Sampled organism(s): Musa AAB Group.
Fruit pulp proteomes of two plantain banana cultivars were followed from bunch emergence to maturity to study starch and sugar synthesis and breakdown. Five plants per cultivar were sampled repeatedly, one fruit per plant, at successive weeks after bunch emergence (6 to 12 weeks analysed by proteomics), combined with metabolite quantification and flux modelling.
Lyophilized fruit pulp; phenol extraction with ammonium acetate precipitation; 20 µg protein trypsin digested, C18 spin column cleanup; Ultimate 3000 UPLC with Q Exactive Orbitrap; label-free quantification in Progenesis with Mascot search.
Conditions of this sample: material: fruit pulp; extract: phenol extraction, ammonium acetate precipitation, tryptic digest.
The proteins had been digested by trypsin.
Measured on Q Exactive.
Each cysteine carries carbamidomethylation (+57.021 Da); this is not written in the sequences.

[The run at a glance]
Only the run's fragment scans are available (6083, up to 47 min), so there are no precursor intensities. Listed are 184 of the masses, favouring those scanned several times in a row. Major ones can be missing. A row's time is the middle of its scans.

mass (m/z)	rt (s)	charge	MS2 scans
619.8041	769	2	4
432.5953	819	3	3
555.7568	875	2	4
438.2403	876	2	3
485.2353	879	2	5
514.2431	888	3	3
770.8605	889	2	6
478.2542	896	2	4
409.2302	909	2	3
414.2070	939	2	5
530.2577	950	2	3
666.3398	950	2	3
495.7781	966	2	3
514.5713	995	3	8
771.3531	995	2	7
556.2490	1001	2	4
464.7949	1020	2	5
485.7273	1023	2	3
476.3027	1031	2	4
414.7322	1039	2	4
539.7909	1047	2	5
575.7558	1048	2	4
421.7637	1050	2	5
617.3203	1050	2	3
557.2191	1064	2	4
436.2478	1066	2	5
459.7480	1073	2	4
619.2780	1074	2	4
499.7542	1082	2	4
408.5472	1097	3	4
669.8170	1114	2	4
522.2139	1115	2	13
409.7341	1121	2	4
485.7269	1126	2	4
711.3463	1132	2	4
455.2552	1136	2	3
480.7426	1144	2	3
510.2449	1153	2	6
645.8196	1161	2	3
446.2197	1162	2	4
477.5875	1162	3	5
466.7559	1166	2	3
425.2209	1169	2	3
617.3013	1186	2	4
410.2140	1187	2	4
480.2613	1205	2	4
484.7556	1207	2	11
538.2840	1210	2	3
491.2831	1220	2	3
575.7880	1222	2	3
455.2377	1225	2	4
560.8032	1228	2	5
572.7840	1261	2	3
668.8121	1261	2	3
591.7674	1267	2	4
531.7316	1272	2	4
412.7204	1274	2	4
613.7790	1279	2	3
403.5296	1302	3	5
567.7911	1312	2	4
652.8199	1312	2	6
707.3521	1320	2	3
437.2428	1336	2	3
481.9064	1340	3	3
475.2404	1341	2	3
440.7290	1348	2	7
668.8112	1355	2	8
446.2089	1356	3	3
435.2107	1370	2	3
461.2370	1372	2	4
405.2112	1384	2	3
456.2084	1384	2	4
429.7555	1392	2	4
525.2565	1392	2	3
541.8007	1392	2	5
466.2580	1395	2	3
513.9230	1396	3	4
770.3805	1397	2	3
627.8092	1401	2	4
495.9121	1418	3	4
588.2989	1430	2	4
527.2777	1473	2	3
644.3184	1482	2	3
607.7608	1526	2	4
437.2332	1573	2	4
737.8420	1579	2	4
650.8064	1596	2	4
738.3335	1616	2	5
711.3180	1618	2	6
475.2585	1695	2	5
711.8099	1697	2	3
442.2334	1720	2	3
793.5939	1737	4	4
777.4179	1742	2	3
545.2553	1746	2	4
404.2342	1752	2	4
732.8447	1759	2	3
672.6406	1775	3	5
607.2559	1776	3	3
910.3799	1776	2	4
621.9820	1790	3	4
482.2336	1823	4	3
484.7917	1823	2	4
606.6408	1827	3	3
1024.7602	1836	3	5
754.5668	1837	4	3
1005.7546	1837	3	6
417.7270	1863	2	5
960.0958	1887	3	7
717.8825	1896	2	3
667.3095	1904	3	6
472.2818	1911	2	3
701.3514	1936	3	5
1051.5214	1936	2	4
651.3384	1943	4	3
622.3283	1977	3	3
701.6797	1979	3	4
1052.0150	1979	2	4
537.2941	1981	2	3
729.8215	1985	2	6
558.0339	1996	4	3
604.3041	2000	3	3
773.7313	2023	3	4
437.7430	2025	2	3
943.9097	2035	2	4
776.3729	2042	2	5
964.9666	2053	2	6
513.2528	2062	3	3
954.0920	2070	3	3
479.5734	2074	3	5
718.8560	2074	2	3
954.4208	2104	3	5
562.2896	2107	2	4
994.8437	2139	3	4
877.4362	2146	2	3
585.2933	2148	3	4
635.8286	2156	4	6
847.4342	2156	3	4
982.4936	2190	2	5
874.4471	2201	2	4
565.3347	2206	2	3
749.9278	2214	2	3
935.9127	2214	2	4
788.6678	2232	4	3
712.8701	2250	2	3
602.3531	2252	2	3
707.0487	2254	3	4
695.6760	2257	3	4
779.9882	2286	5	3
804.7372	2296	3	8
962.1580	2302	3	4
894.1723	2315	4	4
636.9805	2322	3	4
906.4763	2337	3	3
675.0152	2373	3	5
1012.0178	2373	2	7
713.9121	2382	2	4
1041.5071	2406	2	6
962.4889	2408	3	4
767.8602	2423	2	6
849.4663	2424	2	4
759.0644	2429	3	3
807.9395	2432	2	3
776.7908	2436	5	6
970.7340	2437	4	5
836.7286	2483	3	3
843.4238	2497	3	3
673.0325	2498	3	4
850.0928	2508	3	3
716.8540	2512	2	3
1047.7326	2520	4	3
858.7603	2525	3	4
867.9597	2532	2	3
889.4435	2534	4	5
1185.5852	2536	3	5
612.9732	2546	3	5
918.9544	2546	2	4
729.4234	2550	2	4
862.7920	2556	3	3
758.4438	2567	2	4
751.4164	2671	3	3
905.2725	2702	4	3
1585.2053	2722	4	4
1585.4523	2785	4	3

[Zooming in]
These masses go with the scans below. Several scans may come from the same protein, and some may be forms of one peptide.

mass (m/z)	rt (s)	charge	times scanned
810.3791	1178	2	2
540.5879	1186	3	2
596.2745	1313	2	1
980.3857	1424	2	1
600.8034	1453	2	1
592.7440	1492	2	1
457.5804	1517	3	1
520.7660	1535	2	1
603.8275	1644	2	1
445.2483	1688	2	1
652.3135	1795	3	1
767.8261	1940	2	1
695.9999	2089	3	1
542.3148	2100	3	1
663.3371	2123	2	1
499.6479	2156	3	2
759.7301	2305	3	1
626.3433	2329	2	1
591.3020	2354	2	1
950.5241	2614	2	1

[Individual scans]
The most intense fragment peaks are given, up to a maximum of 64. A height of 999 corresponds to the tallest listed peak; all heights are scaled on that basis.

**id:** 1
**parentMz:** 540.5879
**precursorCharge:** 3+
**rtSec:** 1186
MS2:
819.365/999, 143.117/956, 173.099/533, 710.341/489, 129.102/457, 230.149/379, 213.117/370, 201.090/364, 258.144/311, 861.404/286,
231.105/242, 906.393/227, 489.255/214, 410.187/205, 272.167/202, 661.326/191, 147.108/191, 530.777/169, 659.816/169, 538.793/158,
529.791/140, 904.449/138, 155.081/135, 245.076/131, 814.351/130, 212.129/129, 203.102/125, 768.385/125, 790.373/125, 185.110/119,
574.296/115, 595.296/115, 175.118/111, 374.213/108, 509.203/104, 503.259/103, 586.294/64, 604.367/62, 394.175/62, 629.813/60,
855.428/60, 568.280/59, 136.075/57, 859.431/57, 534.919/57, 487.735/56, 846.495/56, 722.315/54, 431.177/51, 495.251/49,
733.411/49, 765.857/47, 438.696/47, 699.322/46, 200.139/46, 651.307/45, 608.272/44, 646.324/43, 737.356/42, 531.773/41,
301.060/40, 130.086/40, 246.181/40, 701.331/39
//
Top candidate: AETEEAKAESAEQAR
Assignment confidence: confident
Annotated peaks:
y1 175.12
y3 374.21
y4 503.26
y5 574.30
y6 661.33
y7 790.37
y8 861.40
y9(2+) 495.25
y10(2+) 530.78
y11(2+) 595.30
y12(2+) 659.82
y13(2+) 710.34
b2 201.09
b4 431.18
y11-18(2+) 586.29
y12-17(2+) 651.31
y13-18(2+) 701.33
y14-18(2+) 765.86
p-17(3+) 534.92

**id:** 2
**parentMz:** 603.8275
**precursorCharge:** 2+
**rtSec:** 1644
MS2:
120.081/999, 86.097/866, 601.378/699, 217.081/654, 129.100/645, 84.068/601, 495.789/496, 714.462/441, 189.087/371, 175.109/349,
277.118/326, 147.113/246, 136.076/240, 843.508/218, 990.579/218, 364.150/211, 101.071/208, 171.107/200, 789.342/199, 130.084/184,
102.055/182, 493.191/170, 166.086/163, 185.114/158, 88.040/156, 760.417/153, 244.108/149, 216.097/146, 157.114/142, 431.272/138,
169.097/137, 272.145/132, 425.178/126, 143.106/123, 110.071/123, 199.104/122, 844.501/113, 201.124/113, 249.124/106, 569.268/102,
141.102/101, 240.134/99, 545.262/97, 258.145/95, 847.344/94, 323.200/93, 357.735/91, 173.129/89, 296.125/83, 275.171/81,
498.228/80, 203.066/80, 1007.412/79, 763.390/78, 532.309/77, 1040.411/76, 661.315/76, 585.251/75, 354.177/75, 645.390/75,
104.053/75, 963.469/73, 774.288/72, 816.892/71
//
Top candidate: FESEPSVKRK
Assignment confidence: tentative
Annotated peaks:
y1 147.11
y6 714.46
y6(2+) 357.74
y7 843.51
b2 277.12
b3 364.15
b4 493.19
y1-17 130.08
a2 249.12
imm(E) 102.06
imm(F) 120.08

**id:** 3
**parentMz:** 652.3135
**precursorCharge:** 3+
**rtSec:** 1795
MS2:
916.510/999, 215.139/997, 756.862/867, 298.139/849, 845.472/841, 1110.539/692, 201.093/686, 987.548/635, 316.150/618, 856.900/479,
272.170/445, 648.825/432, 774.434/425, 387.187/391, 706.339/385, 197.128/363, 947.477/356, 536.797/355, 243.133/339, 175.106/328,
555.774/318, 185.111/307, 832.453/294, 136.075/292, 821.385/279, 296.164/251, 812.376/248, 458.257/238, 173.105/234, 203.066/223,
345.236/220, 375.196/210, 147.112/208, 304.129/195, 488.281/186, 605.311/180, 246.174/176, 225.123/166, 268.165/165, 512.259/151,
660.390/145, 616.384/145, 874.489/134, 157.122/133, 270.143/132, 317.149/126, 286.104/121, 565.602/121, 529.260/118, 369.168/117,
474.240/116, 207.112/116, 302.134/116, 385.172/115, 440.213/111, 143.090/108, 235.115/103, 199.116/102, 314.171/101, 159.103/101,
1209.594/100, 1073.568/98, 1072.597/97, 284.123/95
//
Top candidate: ELAETDSVYDSEKLAER
Assignment confidence: confident
Annotated peaks:
y3 375.20
y4 488.28
y5 616.38
y7 832.45
y8 947.48
y8(2+) 474.24
y9 1110.54
y9(2+) 555.77
y10 1209.59
y10(2+) 605.31
y11(2+) 648.83
y12(2+) 706.34
y13(2+) 756.86
y14(2+) 821.39
y15(2+) 856.90
b2 243.13
b3 314.17
y14-18(2+) 812.38
b2-18 225.12
b3-18 296.16
a2 215.14
internal AET-18 284.12
internal AET 302.13
imm(Y) 136.08

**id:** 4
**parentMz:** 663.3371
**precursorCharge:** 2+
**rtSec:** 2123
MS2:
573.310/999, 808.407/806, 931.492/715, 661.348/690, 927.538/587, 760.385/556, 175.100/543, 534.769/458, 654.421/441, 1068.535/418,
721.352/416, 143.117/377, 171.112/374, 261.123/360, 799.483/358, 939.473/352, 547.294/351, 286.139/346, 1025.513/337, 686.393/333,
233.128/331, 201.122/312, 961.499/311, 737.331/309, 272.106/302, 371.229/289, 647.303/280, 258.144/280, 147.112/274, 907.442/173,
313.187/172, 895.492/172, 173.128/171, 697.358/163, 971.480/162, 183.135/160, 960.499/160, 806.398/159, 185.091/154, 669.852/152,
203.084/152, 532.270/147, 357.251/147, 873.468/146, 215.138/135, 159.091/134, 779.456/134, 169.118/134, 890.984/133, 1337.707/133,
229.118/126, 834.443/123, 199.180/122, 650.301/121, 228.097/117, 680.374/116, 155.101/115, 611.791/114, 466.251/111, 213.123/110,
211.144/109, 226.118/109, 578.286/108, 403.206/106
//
Top candidate: GLSPYFGCIVGR
Assignment confidence: fairly confident
Annotated peaks:
y6 661.35
y7 808.41
y8 971.48
y9 1068.54
y9(2+) 534.77
y10(2+) 578.29
b2 171.11
b3 258.14
a2 143.12

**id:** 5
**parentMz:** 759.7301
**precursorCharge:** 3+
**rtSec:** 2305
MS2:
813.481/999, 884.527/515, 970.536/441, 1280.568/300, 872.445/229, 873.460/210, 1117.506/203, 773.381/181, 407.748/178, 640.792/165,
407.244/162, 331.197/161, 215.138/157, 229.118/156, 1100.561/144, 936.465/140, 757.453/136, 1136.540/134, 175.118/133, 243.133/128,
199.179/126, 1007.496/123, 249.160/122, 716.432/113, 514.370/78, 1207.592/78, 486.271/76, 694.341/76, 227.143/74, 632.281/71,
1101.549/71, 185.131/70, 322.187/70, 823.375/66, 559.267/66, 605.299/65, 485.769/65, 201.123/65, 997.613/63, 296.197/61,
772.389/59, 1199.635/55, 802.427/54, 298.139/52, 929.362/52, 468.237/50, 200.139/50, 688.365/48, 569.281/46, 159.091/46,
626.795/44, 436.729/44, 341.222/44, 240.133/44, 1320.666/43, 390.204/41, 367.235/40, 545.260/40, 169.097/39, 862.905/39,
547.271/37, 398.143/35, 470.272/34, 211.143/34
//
Top candidate: SPFYHPSPGFYIAPSDIILR
Assignment confidence: fairly confident
Annotated peaks:
y1 175.12
y4 514.37
y6 716.43
y7 813.48
y7(2+) 407.24
y8 884.53
y9 997.61
b5 632.28
b10 1117.51
b10(2+) 559.27
b11 1280.57
b11(2+) 640.79

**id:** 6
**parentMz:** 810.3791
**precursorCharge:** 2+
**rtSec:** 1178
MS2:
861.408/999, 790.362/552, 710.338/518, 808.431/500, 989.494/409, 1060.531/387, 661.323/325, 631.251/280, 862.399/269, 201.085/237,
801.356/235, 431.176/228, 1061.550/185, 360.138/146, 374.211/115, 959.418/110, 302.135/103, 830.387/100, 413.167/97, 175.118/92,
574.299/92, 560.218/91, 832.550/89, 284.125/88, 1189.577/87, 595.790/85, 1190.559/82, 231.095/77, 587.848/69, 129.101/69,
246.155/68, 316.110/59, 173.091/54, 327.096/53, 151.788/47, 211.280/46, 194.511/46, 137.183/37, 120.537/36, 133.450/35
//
The same neutral mass as scan 1, at another charge and at about the same time. Recurring here: that scan's b4, y1, y3, y5, y6, y7, y8 and y13(2+).
Top candidate: AETEEAKAESAEQAR
Assignment confidence: confident
Annotated peaks:
y1 175.12
y2 246.16
y3 374.21
y5 574.30
y6 661.32
y7 790.36
y8 861.41
y9 989.49
y10 1060.53
y11 1189.58
y13(2+) 710.34
b2 201.09
b3 302.14
b4 431.18
b5 560.22
b6 631.25
b8 830.39
b9 959.42
b3-18 284.13
b4-18 413.17
a2 173.09
internal ET 231.10
internal ETE 360.14

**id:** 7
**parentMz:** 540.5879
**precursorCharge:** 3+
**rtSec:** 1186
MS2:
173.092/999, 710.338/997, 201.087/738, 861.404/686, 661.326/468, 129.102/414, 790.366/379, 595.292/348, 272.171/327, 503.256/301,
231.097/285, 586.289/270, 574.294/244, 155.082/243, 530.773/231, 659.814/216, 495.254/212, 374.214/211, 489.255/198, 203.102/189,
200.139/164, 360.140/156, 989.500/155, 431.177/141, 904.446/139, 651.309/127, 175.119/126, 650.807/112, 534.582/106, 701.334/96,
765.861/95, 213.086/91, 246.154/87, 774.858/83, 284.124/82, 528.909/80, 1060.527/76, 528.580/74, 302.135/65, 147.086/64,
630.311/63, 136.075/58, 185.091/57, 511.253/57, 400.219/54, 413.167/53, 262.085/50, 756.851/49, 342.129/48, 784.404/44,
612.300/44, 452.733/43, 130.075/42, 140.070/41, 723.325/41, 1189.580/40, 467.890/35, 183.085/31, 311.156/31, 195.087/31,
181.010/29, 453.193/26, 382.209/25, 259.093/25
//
Same precursor as scan 1 and at about the same time. The peaks in common include that scan's y6, y7, y8, y9(2+), y10(2+), y11(2+), y12(2+) and y13(2+).
Top candidate: AETEEAKAESAEQAR
Assignment confidence: confident
Annotated peaks:
y1 175.12
y2 246.15
y3 374.21
y4 503.26
y5 574.29
y6 661.33
y7 790.37
y8 861.40
y9 989.50
y9(2+) 495.25
y10(2+) 530.77
y11 1189.58
y11(2+) 595.29
y12(2+) 659.81
y13(2+) 710.34
y14(2+) 774.86
b2 201.09
b3 302.14
b4 431.18
b14(2+) 723.33
y11-18(2+) 586.29
y12-18(2+) 650.81
y13-18(2+) 701.33
y14-18(2+) 765.86
b3-18 284.12
b4-18 413.17
a2 173.09
p-18(3+) 534.58
internal AK 200.14
internal ET-28 203.10
internal ET-18 213.09
internal ET 231.10
internal EE 259.09
internal ETE-18 342.13
internal ETE 360.14
internal EAKA 400.22
y12-18(2+) M+1 651.31

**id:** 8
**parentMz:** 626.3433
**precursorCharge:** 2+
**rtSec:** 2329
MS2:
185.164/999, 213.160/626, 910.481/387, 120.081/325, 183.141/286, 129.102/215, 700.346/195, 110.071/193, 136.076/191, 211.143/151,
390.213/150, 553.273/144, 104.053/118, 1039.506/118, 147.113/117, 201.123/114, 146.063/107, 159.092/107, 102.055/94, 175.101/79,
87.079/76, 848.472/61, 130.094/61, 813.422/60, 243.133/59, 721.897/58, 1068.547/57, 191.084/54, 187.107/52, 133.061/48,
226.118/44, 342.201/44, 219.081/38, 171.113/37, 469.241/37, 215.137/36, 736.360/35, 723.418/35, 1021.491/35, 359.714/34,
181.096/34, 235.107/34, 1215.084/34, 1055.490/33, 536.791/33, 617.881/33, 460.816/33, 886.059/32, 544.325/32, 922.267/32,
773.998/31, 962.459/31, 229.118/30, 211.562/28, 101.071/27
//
Top candidate: VLEPLFYGWK
Assignment confidence: confident
Annotated peaks:
y1 147.11
y3 390.21
y4 553.27
y5 700.35
y6 813.42
y7 910.48
y8 1039.51
b2 213.16
b3 342.20
y1-18 129.10
a2 185.16
internal PL 211.14
internal LE-28 215.14
internal LE 243.13
imm(E) 102.06
imm(F) 120.08
imm(Y) 136.08
imm(W) 159.09

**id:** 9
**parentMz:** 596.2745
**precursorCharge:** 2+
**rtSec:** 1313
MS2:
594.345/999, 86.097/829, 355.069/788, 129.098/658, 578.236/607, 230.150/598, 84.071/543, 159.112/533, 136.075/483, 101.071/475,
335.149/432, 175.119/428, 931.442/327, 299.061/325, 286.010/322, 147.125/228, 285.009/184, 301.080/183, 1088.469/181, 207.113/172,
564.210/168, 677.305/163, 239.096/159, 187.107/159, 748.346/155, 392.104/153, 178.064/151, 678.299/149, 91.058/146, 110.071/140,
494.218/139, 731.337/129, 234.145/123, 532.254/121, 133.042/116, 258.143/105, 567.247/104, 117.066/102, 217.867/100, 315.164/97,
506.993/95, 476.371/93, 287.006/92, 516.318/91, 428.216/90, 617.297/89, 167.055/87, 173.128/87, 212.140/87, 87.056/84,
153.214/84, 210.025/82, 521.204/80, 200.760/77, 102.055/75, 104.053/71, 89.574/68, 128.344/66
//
Top candidate: SVQEAVGADCR
Assignment confidence: confident
Annotated peaks:
y1 175.12
y2 335.15
y4 521.20
y5 578.24
y6 677.31
y7 748.35
b2 187.11
b3 315.16
y9-18(2+) 494.22
a2 159.11
internal VQEA 428.22
imm(Q) 101.07
imm(E) 102.06
imm(C(cam)) 133.04

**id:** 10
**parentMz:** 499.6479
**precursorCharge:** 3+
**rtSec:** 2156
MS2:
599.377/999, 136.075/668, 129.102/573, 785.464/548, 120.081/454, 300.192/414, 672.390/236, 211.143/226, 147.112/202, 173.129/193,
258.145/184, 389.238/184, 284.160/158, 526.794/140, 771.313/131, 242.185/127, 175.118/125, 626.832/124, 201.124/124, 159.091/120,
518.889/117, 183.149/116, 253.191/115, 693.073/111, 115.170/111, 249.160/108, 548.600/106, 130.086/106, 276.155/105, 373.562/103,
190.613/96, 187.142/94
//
Top candidate: ISTIKEIIPLLEK
Assignment confidence: confident
Annotated peaks:
y1 147.11
y2 276.16
y3 389.24
y5 599.38
y5(2+) 300.19
b2 201.12
b6 672.39
b7 785.46
y1-18 129.10
y1-17 130.09
y2-18 258.15
b3-18 284.16
a2 173.13
internal IP-28 183.15
internal IP 211.14
internal IK 242.19

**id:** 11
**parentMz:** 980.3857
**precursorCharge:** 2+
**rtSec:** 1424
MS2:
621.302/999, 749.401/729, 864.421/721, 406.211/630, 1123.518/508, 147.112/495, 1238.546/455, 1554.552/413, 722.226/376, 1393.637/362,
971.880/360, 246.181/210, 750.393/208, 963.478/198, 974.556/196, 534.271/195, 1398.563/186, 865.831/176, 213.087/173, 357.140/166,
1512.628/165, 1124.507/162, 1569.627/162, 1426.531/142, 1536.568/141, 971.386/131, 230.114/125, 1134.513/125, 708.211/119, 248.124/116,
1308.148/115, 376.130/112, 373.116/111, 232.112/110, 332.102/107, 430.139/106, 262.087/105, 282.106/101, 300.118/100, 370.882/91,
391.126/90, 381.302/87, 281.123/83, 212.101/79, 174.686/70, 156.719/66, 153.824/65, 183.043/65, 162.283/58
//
Top candidate: [Acetyl]-STCGNCDCVDKSQCVK
Assignment confidence: confident
Annotated peaks:
y1 147.11
y2 246.18
y3 406.21
y4 534.27
y5 621.30
y6 749.40
y7 864.42
y8 963.48
y9 1123.52
y10 1238.55
y11 1398.56
y12 1512.63
y13 1569.63
b3 391.13
b6 722.23
b12 1426.53
b13 1554.55
b2-18 213.09
b3-18 373.12
b4-18 430.14
b13-18 1536.57
p-18(2+) 971.39
p-17(2+) 971.88
internal TC 262.09
internal CGN 332.10
internal SQC 376.13

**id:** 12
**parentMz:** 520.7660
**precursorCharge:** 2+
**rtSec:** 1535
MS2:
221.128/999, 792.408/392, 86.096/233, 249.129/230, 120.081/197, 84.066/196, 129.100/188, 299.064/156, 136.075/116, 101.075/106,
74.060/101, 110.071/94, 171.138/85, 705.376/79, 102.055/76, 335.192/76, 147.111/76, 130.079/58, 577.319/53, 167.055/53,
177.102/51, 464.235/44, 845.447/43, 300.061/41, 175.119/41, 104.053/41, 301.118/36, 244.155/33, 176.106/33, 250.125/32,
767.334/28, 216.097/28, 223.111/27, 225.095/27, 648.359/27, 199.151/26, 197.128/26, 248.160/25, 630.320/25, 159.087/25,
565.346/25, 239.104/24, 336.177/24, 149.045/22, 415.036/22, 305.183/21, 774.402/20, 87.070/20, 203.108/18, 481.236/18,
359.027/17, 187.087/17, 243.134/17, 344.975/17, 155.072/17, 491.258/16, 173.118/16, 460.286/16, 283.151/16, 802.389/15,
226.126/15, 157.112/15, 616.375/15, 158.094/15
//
Top candidate: TFSGALESTK
Assignment confidence: confident
Annotated peaks:
y1 147.11
y2 248.16
y3 335.19
y4 464.24
y5 577.32
y6 648.36
y7 705.38
y8 792.41
y8-18 774.40
a1 74.06
a2 221.13
internal SGA 216.10
internal LE 243.13
imm(L/I) 86.10
imm(E) 102.06
imm(F) 120.08

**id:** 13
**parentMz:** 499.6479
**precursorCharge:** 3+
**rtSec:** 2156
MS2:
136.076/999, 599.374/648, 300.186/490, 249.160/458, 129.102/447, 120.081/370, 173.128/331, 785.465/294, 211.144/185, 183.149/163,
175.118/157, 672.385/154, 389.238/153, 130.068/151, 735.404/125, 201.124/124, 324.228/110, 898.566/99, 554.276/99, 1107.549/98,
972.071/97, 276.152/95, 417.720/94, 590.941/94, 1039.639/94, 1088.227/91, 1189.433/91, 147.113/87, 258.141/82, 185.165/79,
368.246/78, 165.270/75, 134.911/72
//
Same precursor as scan 10 and at about the same time. Shared peaks include that scan's b2, b6, b7, y1, y2, y3, y5 and y5(2+).
Top candidate: ISTIKEIIPLLEK
Assignment confidence: confident
Annotated peaks:
y1 147.11
y2 276.15
y3 389.24
y5 599.37
y5(2+) 300.19
b2 201.12
b6 672.39
b7 785.47
b8 898.57
y1-18 129.10
y2-18 258.14
y2-17(2+) 130.07
a2 173.13
internal IIP 324.23

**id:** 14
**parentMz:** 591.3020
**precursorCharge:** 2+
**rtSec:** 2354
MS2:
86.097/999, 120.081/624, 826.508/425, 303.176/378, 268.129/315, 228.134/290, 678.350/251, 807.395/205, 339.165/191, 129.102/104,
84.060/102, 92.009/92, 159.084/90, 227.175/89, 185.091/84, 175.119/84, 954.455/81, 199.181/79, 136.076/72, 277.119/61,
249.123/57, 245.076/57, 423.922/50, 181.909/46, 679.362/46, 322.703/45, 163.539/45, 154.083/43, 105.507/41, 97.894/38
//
Top candidate: GGLFEFLDQR
Assignment confidence: confident
Annotated peaks:
y1 175.12
y2 303.18
y5 678.35
y6 807.40
y7 954.46
b3 228.13
internal FE-28 249.12
internal FE 277.12
imm(L/I) 86.10
imm(F) 120.08

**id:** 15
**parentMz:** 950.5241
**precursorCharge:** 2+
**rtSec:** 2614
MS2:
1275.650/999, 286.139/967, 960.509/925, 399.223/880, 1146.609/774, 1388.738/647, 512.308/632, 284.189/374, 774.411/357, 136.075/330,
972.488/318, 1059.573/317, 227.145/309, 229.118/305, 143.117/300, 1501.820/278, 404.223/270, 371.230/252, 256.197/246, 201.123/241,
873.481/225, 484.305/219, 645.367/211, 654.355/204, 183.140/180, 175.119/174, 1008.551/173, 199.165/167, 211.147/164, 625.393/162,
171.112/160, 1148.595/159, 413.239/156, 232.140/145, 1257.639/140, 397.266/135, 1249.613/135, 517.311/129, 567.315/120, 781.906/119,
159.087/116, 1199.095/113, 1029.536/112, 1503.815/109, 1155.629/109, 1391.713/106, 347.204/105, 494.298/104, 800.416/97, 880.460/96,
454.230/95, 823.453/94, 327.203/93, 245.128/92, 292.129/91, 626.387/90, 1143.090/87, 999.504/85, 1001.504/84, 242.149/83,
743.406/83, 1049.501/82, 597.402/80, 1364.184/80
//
Top candidate: DLGLLIESVSVEQLGTAR
Assignment confidence: confident
Annotated peaks:
y1 175.12
y3 347.20
y4 404.22
y5 517.31
y6 645.37
y7 774.41
y8 873.48
y9 960.51
y10 1059.57
y11 1146.61
y12 1275.65
y13 1388.74
y14 1501.82
b2 229.12
b3 286.14
b4 399.22
b5 512.31
b6 625.39
y12-18 1257.64
b5-18 494.30
b8-18 823.45
a2 201.12
a4 371.23
internal LG-28 143.12
internal LG 171.11
internal QL 242.15

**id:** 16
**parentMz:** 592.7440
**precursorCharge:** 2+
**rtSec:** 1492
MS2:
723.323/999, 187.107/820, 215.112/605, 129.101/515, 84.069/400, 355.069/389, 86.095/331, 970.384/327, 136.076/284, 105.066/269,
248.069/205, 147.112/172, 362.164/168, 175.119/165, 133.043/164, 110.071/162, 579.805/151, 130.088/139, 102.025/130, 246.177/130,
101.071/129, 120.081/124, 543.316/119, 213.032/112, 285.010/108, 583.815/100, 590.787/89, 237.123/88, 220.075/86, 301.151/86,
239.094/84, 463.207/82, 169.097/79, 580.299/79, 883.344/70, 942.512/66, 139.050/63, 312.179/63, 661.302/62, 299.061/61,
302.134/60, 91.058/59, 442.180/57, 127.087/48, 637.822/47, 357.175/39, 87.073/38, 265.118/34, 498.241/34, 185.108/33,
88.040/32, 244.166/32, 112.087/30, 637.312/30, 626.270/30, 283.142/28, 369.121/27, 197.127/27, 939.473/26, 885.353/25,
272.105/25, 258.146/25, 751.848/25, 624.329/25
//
Top candidate: DVSCPYCGAR
Assignment confidence: confident
Annotated peaks:
y1 175.12
y4 463.21
y5 626.27
y6 723.32
y6(2+) 362.16
y7(2+) 442.18
y8 970.38
b3 302.13
a1 88.04
a2 187.11
imm(R-17) 112.09
imm(C(cam)) 133.04
imm(Y) 136.08

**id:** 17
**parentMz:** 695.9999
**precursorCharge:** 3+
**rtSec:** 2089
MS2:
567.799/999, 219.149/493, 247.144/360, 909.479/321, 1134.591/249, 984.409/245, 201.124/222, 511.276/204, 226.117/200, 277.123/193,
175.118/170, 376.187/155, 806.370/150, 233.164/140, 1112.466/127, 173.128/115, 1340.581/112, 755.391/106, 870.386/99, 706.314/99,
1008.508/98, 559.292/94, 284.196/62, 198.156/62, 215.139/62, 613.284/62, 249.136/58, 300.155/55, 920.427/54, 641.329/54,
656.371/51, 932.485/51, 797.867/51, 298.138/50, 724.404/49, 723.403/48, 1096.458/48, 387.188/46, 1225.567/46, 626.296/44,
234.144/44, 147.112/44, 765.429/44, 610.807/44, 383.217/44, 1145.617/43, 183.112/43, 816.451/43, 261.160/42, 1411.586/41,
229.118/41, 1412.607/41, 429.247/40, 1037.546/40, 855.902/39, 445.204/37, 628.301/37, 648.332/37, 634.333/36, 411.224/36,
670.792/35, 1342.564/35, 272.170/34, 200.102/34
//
Top candidate: VFEVSLADLQNDEDQAHR
Assignment confidence: confident
Annotated peaks:
y1 175.12
y3 383.22
y4 511.28
y5 626.30
y7 870.39
y8 984.41
y9 1112.47
y10 1225.57
y10(2+) 613.28
y11 1340.58
y11(2+) 670.79
y12(2+) 706.31
y14(2+) 806.37
y15(2+) 855.90
y16(2+) 920.43
b2 247.14
b3 376.19
y14-17(2+) 797.87
a2 219.15
internal LAD 300.16
internal SLAD 387.19

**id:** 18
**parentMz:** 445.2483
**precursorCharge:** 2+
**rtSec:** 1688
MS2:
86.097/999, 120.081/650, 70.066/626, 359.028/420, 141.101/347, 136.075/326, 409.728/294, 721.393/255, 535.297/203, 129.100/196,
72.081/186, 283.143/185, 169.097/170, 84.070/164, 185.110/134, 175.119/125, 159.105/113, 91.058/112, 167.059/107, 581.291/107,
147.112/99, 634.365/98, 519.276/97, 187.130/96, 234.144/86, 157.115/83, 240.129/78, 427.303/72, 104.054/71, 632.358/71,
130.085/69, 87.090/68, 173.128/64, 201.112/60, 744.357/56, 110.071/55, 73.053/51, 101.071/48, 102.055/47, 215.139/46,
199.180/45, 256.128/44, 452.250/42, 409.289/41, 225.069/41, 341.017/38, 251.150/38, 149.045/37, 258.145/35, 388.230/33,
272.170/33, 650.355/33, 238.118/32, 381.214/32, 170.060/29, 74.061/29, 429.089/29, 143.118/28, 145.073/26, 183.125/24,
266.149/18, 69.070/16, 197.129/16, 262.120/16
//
Top candidate: APSVFNVR
Assignment confidence: confident
Annotated peaks:
y1 175.12
y3 388.23
y4 535.30
y5 634.37
y6 721.39
y7(2+) 409.73
b2 169.10
b3 256.13
b3-18 238.12
a2 141.10
imm(P) 70.07
imm(V) 72.08
imm(F) 120.08

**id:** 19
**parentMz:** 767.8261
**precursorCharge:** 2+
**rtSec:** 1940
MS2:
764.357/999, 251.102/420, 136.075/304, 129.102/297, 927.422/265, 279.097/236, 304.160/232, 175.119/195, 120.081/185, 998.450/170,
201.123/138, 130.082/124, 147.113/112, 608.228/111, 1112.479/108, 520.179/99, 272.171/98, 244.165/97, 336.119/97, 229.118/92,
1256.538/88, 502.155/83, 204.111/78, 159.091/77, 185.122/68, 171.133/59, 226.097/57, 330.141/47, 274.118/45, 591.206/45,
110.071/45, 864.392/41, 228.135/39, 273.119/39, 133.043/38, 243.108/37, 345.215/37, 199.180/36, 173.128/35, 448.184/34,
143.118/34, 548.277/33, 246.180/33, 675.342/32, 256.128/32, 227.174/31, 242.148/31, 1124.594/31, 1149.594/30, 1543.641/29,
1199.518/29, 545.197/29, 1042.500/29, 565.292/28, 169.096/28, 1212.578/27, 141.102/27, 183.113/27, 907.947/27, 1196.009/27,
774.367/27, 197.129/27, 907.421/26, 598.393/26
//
Top candidate: DYGSNAYPFTDER
Assignment confidence: confident
Annotated peaks:
y1 175.12
y2 304.16
y6 764.36
y7 927.42
y8 998.45
y9 1112.48
y10 1199.52
y11 1256.54
b2 279.10
b3 336.12
b6 608.23
b6-17 591.21
a2 251.10
internal SNA 273.12
internal GSNA 330.14
imm(F) 120.08
imm(Y) 136.08

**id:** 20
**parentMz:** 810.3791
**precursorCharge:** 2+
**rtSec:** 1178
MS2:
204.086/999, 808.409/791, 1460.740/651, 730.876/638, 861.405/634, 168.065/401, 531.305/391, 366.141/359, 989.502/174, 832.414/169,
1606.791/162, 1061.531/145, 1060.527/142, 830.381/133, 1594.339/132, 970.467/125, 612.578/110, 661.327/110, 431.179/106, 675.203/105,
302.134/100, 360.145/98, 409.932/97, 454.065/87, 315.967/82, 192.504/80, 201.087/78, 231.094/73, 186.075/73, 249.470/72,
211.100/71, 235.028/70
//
The same precursor as scan 6 and at about the same time. Shared peaks include that scan's b2, b3, b4, b8, y6, y8, y9 and y10.
Top candidate: AETEEAKAESAEQAR
Assignment confidence: confident
Annotated peaks:
y6 661.33
y8 861.41
y9 989.50
y10 1060.53
b2 201.09
b3 302.13
b4 431.18
b8 830.38
y10 M+1 1061.53

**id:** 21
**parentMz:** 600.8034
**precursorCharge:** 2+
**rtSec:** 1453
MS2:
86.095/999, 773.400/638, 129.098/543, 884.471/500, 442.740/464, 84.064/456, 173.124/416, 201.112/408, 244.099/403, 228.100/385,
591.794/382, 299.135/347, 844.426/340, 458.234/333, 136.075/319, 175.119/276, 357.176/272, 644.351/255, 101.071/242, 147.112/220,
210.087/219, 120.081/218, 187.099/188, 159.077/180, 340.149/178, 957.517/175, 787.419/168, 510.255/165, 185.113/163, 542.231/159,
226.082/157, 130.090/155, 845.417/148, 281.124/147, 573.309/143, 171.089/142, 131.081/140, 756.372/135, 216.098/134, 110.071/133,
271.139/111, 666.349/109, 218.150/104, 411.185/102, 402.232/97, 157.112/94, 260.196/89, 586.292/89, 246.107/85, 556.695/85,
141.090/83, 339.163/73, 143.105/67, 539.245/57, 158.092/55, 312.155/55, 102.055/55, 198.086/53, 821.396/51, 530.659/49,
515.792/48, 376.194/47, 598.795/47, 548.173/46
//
Top candidate: QDIAEANANVR
Assignment confidence: tentative
Lower-ranked matches: QDLAEANANVR (tentative)
Annotated peaks (best match):
y1 175.12
y5 573.31
y6 644.35
y8 844.43
y9 957.52
b3 357.18
y1-17 158.09
b2-18 226.08
b3-18 339.16
b3-17 340.15
b4-17 411.19
b5-18 539.25
a1 101.07
a2 216.10
p-18(2+) 591.79
imm(L/I) 86.10
imm(E) 102.06

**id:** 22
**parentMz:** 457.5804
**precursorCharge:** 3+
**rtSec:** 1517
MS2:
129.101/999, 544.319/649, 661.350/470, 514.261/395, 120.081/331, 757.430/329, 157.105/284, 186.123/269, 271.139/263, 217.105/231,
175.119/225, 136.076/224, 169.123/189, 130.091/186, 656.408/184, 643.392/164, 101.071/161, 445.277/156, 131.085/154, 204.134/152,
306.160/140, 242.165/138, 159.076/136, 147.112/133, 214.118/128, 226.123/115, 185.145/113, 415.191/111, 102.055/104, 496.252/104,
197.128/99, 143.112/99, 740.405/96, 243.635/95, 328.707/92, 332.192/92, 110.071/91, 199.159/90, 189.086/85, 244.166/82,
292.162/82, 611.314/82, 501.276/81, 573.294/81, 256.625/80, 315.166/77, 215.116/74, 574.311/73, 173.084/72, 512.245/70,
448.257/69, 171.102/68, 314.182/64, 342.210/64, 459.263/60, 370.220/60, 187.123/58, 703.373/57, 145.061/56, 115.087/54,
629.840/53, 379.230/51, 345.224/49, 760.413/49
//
Top candidate: DGNKVPVSELQGK
Assignment confidence: confident
Annotated peaks:
y1 147.11
y2 204.13
y3 332.19
y4 445.28
y5 574.31
y6 661.35
y7 760.41
b4 415.19
b5 514.26
b6 611.31
b6(2+) 306.16
y1-18 129.10
y2-18 186.12
y3-18 314.18
y3-17 315.17
b5-18 496.25
a2 145.06
internal NKV 342.21
imm(Q) 101.07
imm(E) 102.06

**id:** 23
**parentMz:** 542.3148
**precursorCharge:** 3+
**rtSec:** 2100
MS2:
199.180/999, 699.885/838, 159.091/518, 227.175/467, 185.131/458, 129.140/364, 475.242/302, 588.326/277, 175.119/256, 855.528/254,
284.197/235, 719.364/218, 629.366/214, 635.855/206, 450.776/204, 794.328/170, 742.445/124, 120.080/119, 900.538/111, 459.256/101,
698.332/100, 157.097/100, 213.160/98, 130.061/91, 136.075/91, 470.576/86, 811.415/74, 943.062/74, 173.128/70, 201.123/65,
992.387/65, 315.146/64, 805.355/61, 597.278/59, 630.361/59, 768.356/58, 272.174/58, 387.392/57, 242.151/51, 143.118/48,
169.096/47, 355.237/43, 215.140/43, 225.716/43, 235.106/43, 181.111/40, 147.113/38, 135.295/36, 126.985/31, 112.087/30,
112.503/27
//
Top candidate: LIGAWPSPYVLRPR
Assignment confidence: fairly confident
Annotated peaks:
y1 175.12
y2 272.17
y7 900.54
y7(2+) 450.78
y10(2+) 635.86
y12(2+) 699.89
b2 227.18
b3 284.20
b4 355.24
a2 199.18
internal VL 213.16
internal IGA 242.15
internal GAW 315.15
imm(R-17) 112.09
imm(Y) 136.08
imm(W) 159.09

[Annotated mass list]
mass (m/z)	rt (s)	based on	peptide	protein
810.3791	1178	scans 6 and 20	AETEEAKAESAEQAR	glutathione transferase (A0A8D7B3E1)
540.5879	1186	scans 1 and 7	AETEEAKAESAEQAR	glutathione transferase (A0A8D7B3E1)
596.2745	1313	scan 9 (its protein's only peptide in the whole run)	SVQEAVGADCR	Dihydroorotate dehydrogenase (quinone), mitochondrial (A0A8D7AGA6) (rests on one peptide)
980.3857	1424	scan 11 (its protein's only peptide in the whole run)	[Acetyl]-STCGNCDCVDKSQCVK	(wild Malaysian banana) hypothetical protein (A0A804ICU3) (rests on one peptide)
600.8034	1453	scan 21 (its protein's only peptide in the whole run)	QDIAEANANVR (I or L uncertain)	(wild Malaysian banana) hypothetical protein (A0A8D7AQ78) (rests on one peptide)
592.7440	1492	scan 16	DVSCPYCGAR	(wild Malaysian banana) hypothetical protein (A0A8D7F782)
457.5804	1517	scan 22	DGNKVPVSELQGK	protein-disulfide reductase (A0A804IAE7)
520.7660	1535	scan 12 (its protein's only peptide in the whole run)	TFSGALESTK	Phosphoglycerate kinase (A0A804L8P0) (rests on one peptide)
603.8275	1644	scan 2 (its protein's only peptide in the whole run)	FESEPSVKRK (only a guess)	mitogen-activated protein kinase kinase kinase (A0A804JQN6), if the peptide is right (rests on one peptide)
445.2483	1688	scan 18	APSVFNVR	Small ribosomal subunit protein eS1 (A0A804J295)
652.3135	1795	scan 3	ELAETDSVYDSEKLAER	(wild Malaysian banana) hypothetical protein (A0A804JWJ4)
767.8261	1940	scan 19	DYGSNAYPFTDER	protein-disulfide reductase (A0A804IAE7)
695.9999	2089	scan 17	VFEVSLADLQNDEDQAHR	Small ribosomal subunit protein eS1 (A0A804J295)
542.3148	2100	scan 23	LIGAWPSPYVLRPR	glutathione transferase (A0A8D7B3E1)
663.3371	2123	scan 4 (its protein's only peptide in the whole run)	GLSPYFGCIVGR	Aldose 1-epimerase (A0A804KIE6) (rests on one peptide)
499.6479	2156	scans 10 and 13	ISTIKEIIPLLEK	(wild Malaysian banana) hypothetical protein (A0A804JWJ4)
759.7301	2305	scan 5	SPFYHPSPGFYIAPSDIILR	PFK
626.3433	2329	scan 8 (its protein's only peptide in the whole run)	VLEPLFYGWK	assimilatory sulfite reductase (ferredoxin) (A0A804JKU1) (rests on one peptide)
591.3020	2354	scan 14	GGLFEFLDQR	PFK
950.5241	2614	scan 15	DLGLLIESVSVEQLGTAR	(wild Malaysian banana) hypothetical protein (A0A804JWJ4)

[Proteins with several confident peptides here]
- Scans 1, 6, 7, 20 and 23: 2 peptides of glutathione transferase (GSMUA_300420.1, A0A8D7B3E1, Musa acuminata). These scans cover residues 10-23 and 120-134 of its 226 residues.
- Scans 3, 10, 13 and 15: 3 peptides of (wild Malaysian banana) hypothetical protein (GSMUA_36380.1, A0A804JWJ4, Musa acuminata). These scans cover residues 262-274, 339-356 and 387-403 of its 577 residues.
- Scans 5 and 14: 2 peptides of ATP-dependent 6-phosphofructokinase (PFK, A0A804J886, Musa acuminata). These scans cover residues 52-71 and 312-321 of its 471 residues.
- Scans 17 and 18: 2 peptides of Small ribosomal subunit protein eS1 (GSMUA_260710.1, A0A804J295, Musa acuminata). These scans cover residues 34-41 and 65-82 of its 261 residues.
- Scans 19 and 22: 2 peptides of protein-disulfide reductase (GSMUA_212900.1, A0A804IAE7, Musa acuminata). These scans cover residues 154-166 and 199-211 of its 591 residues.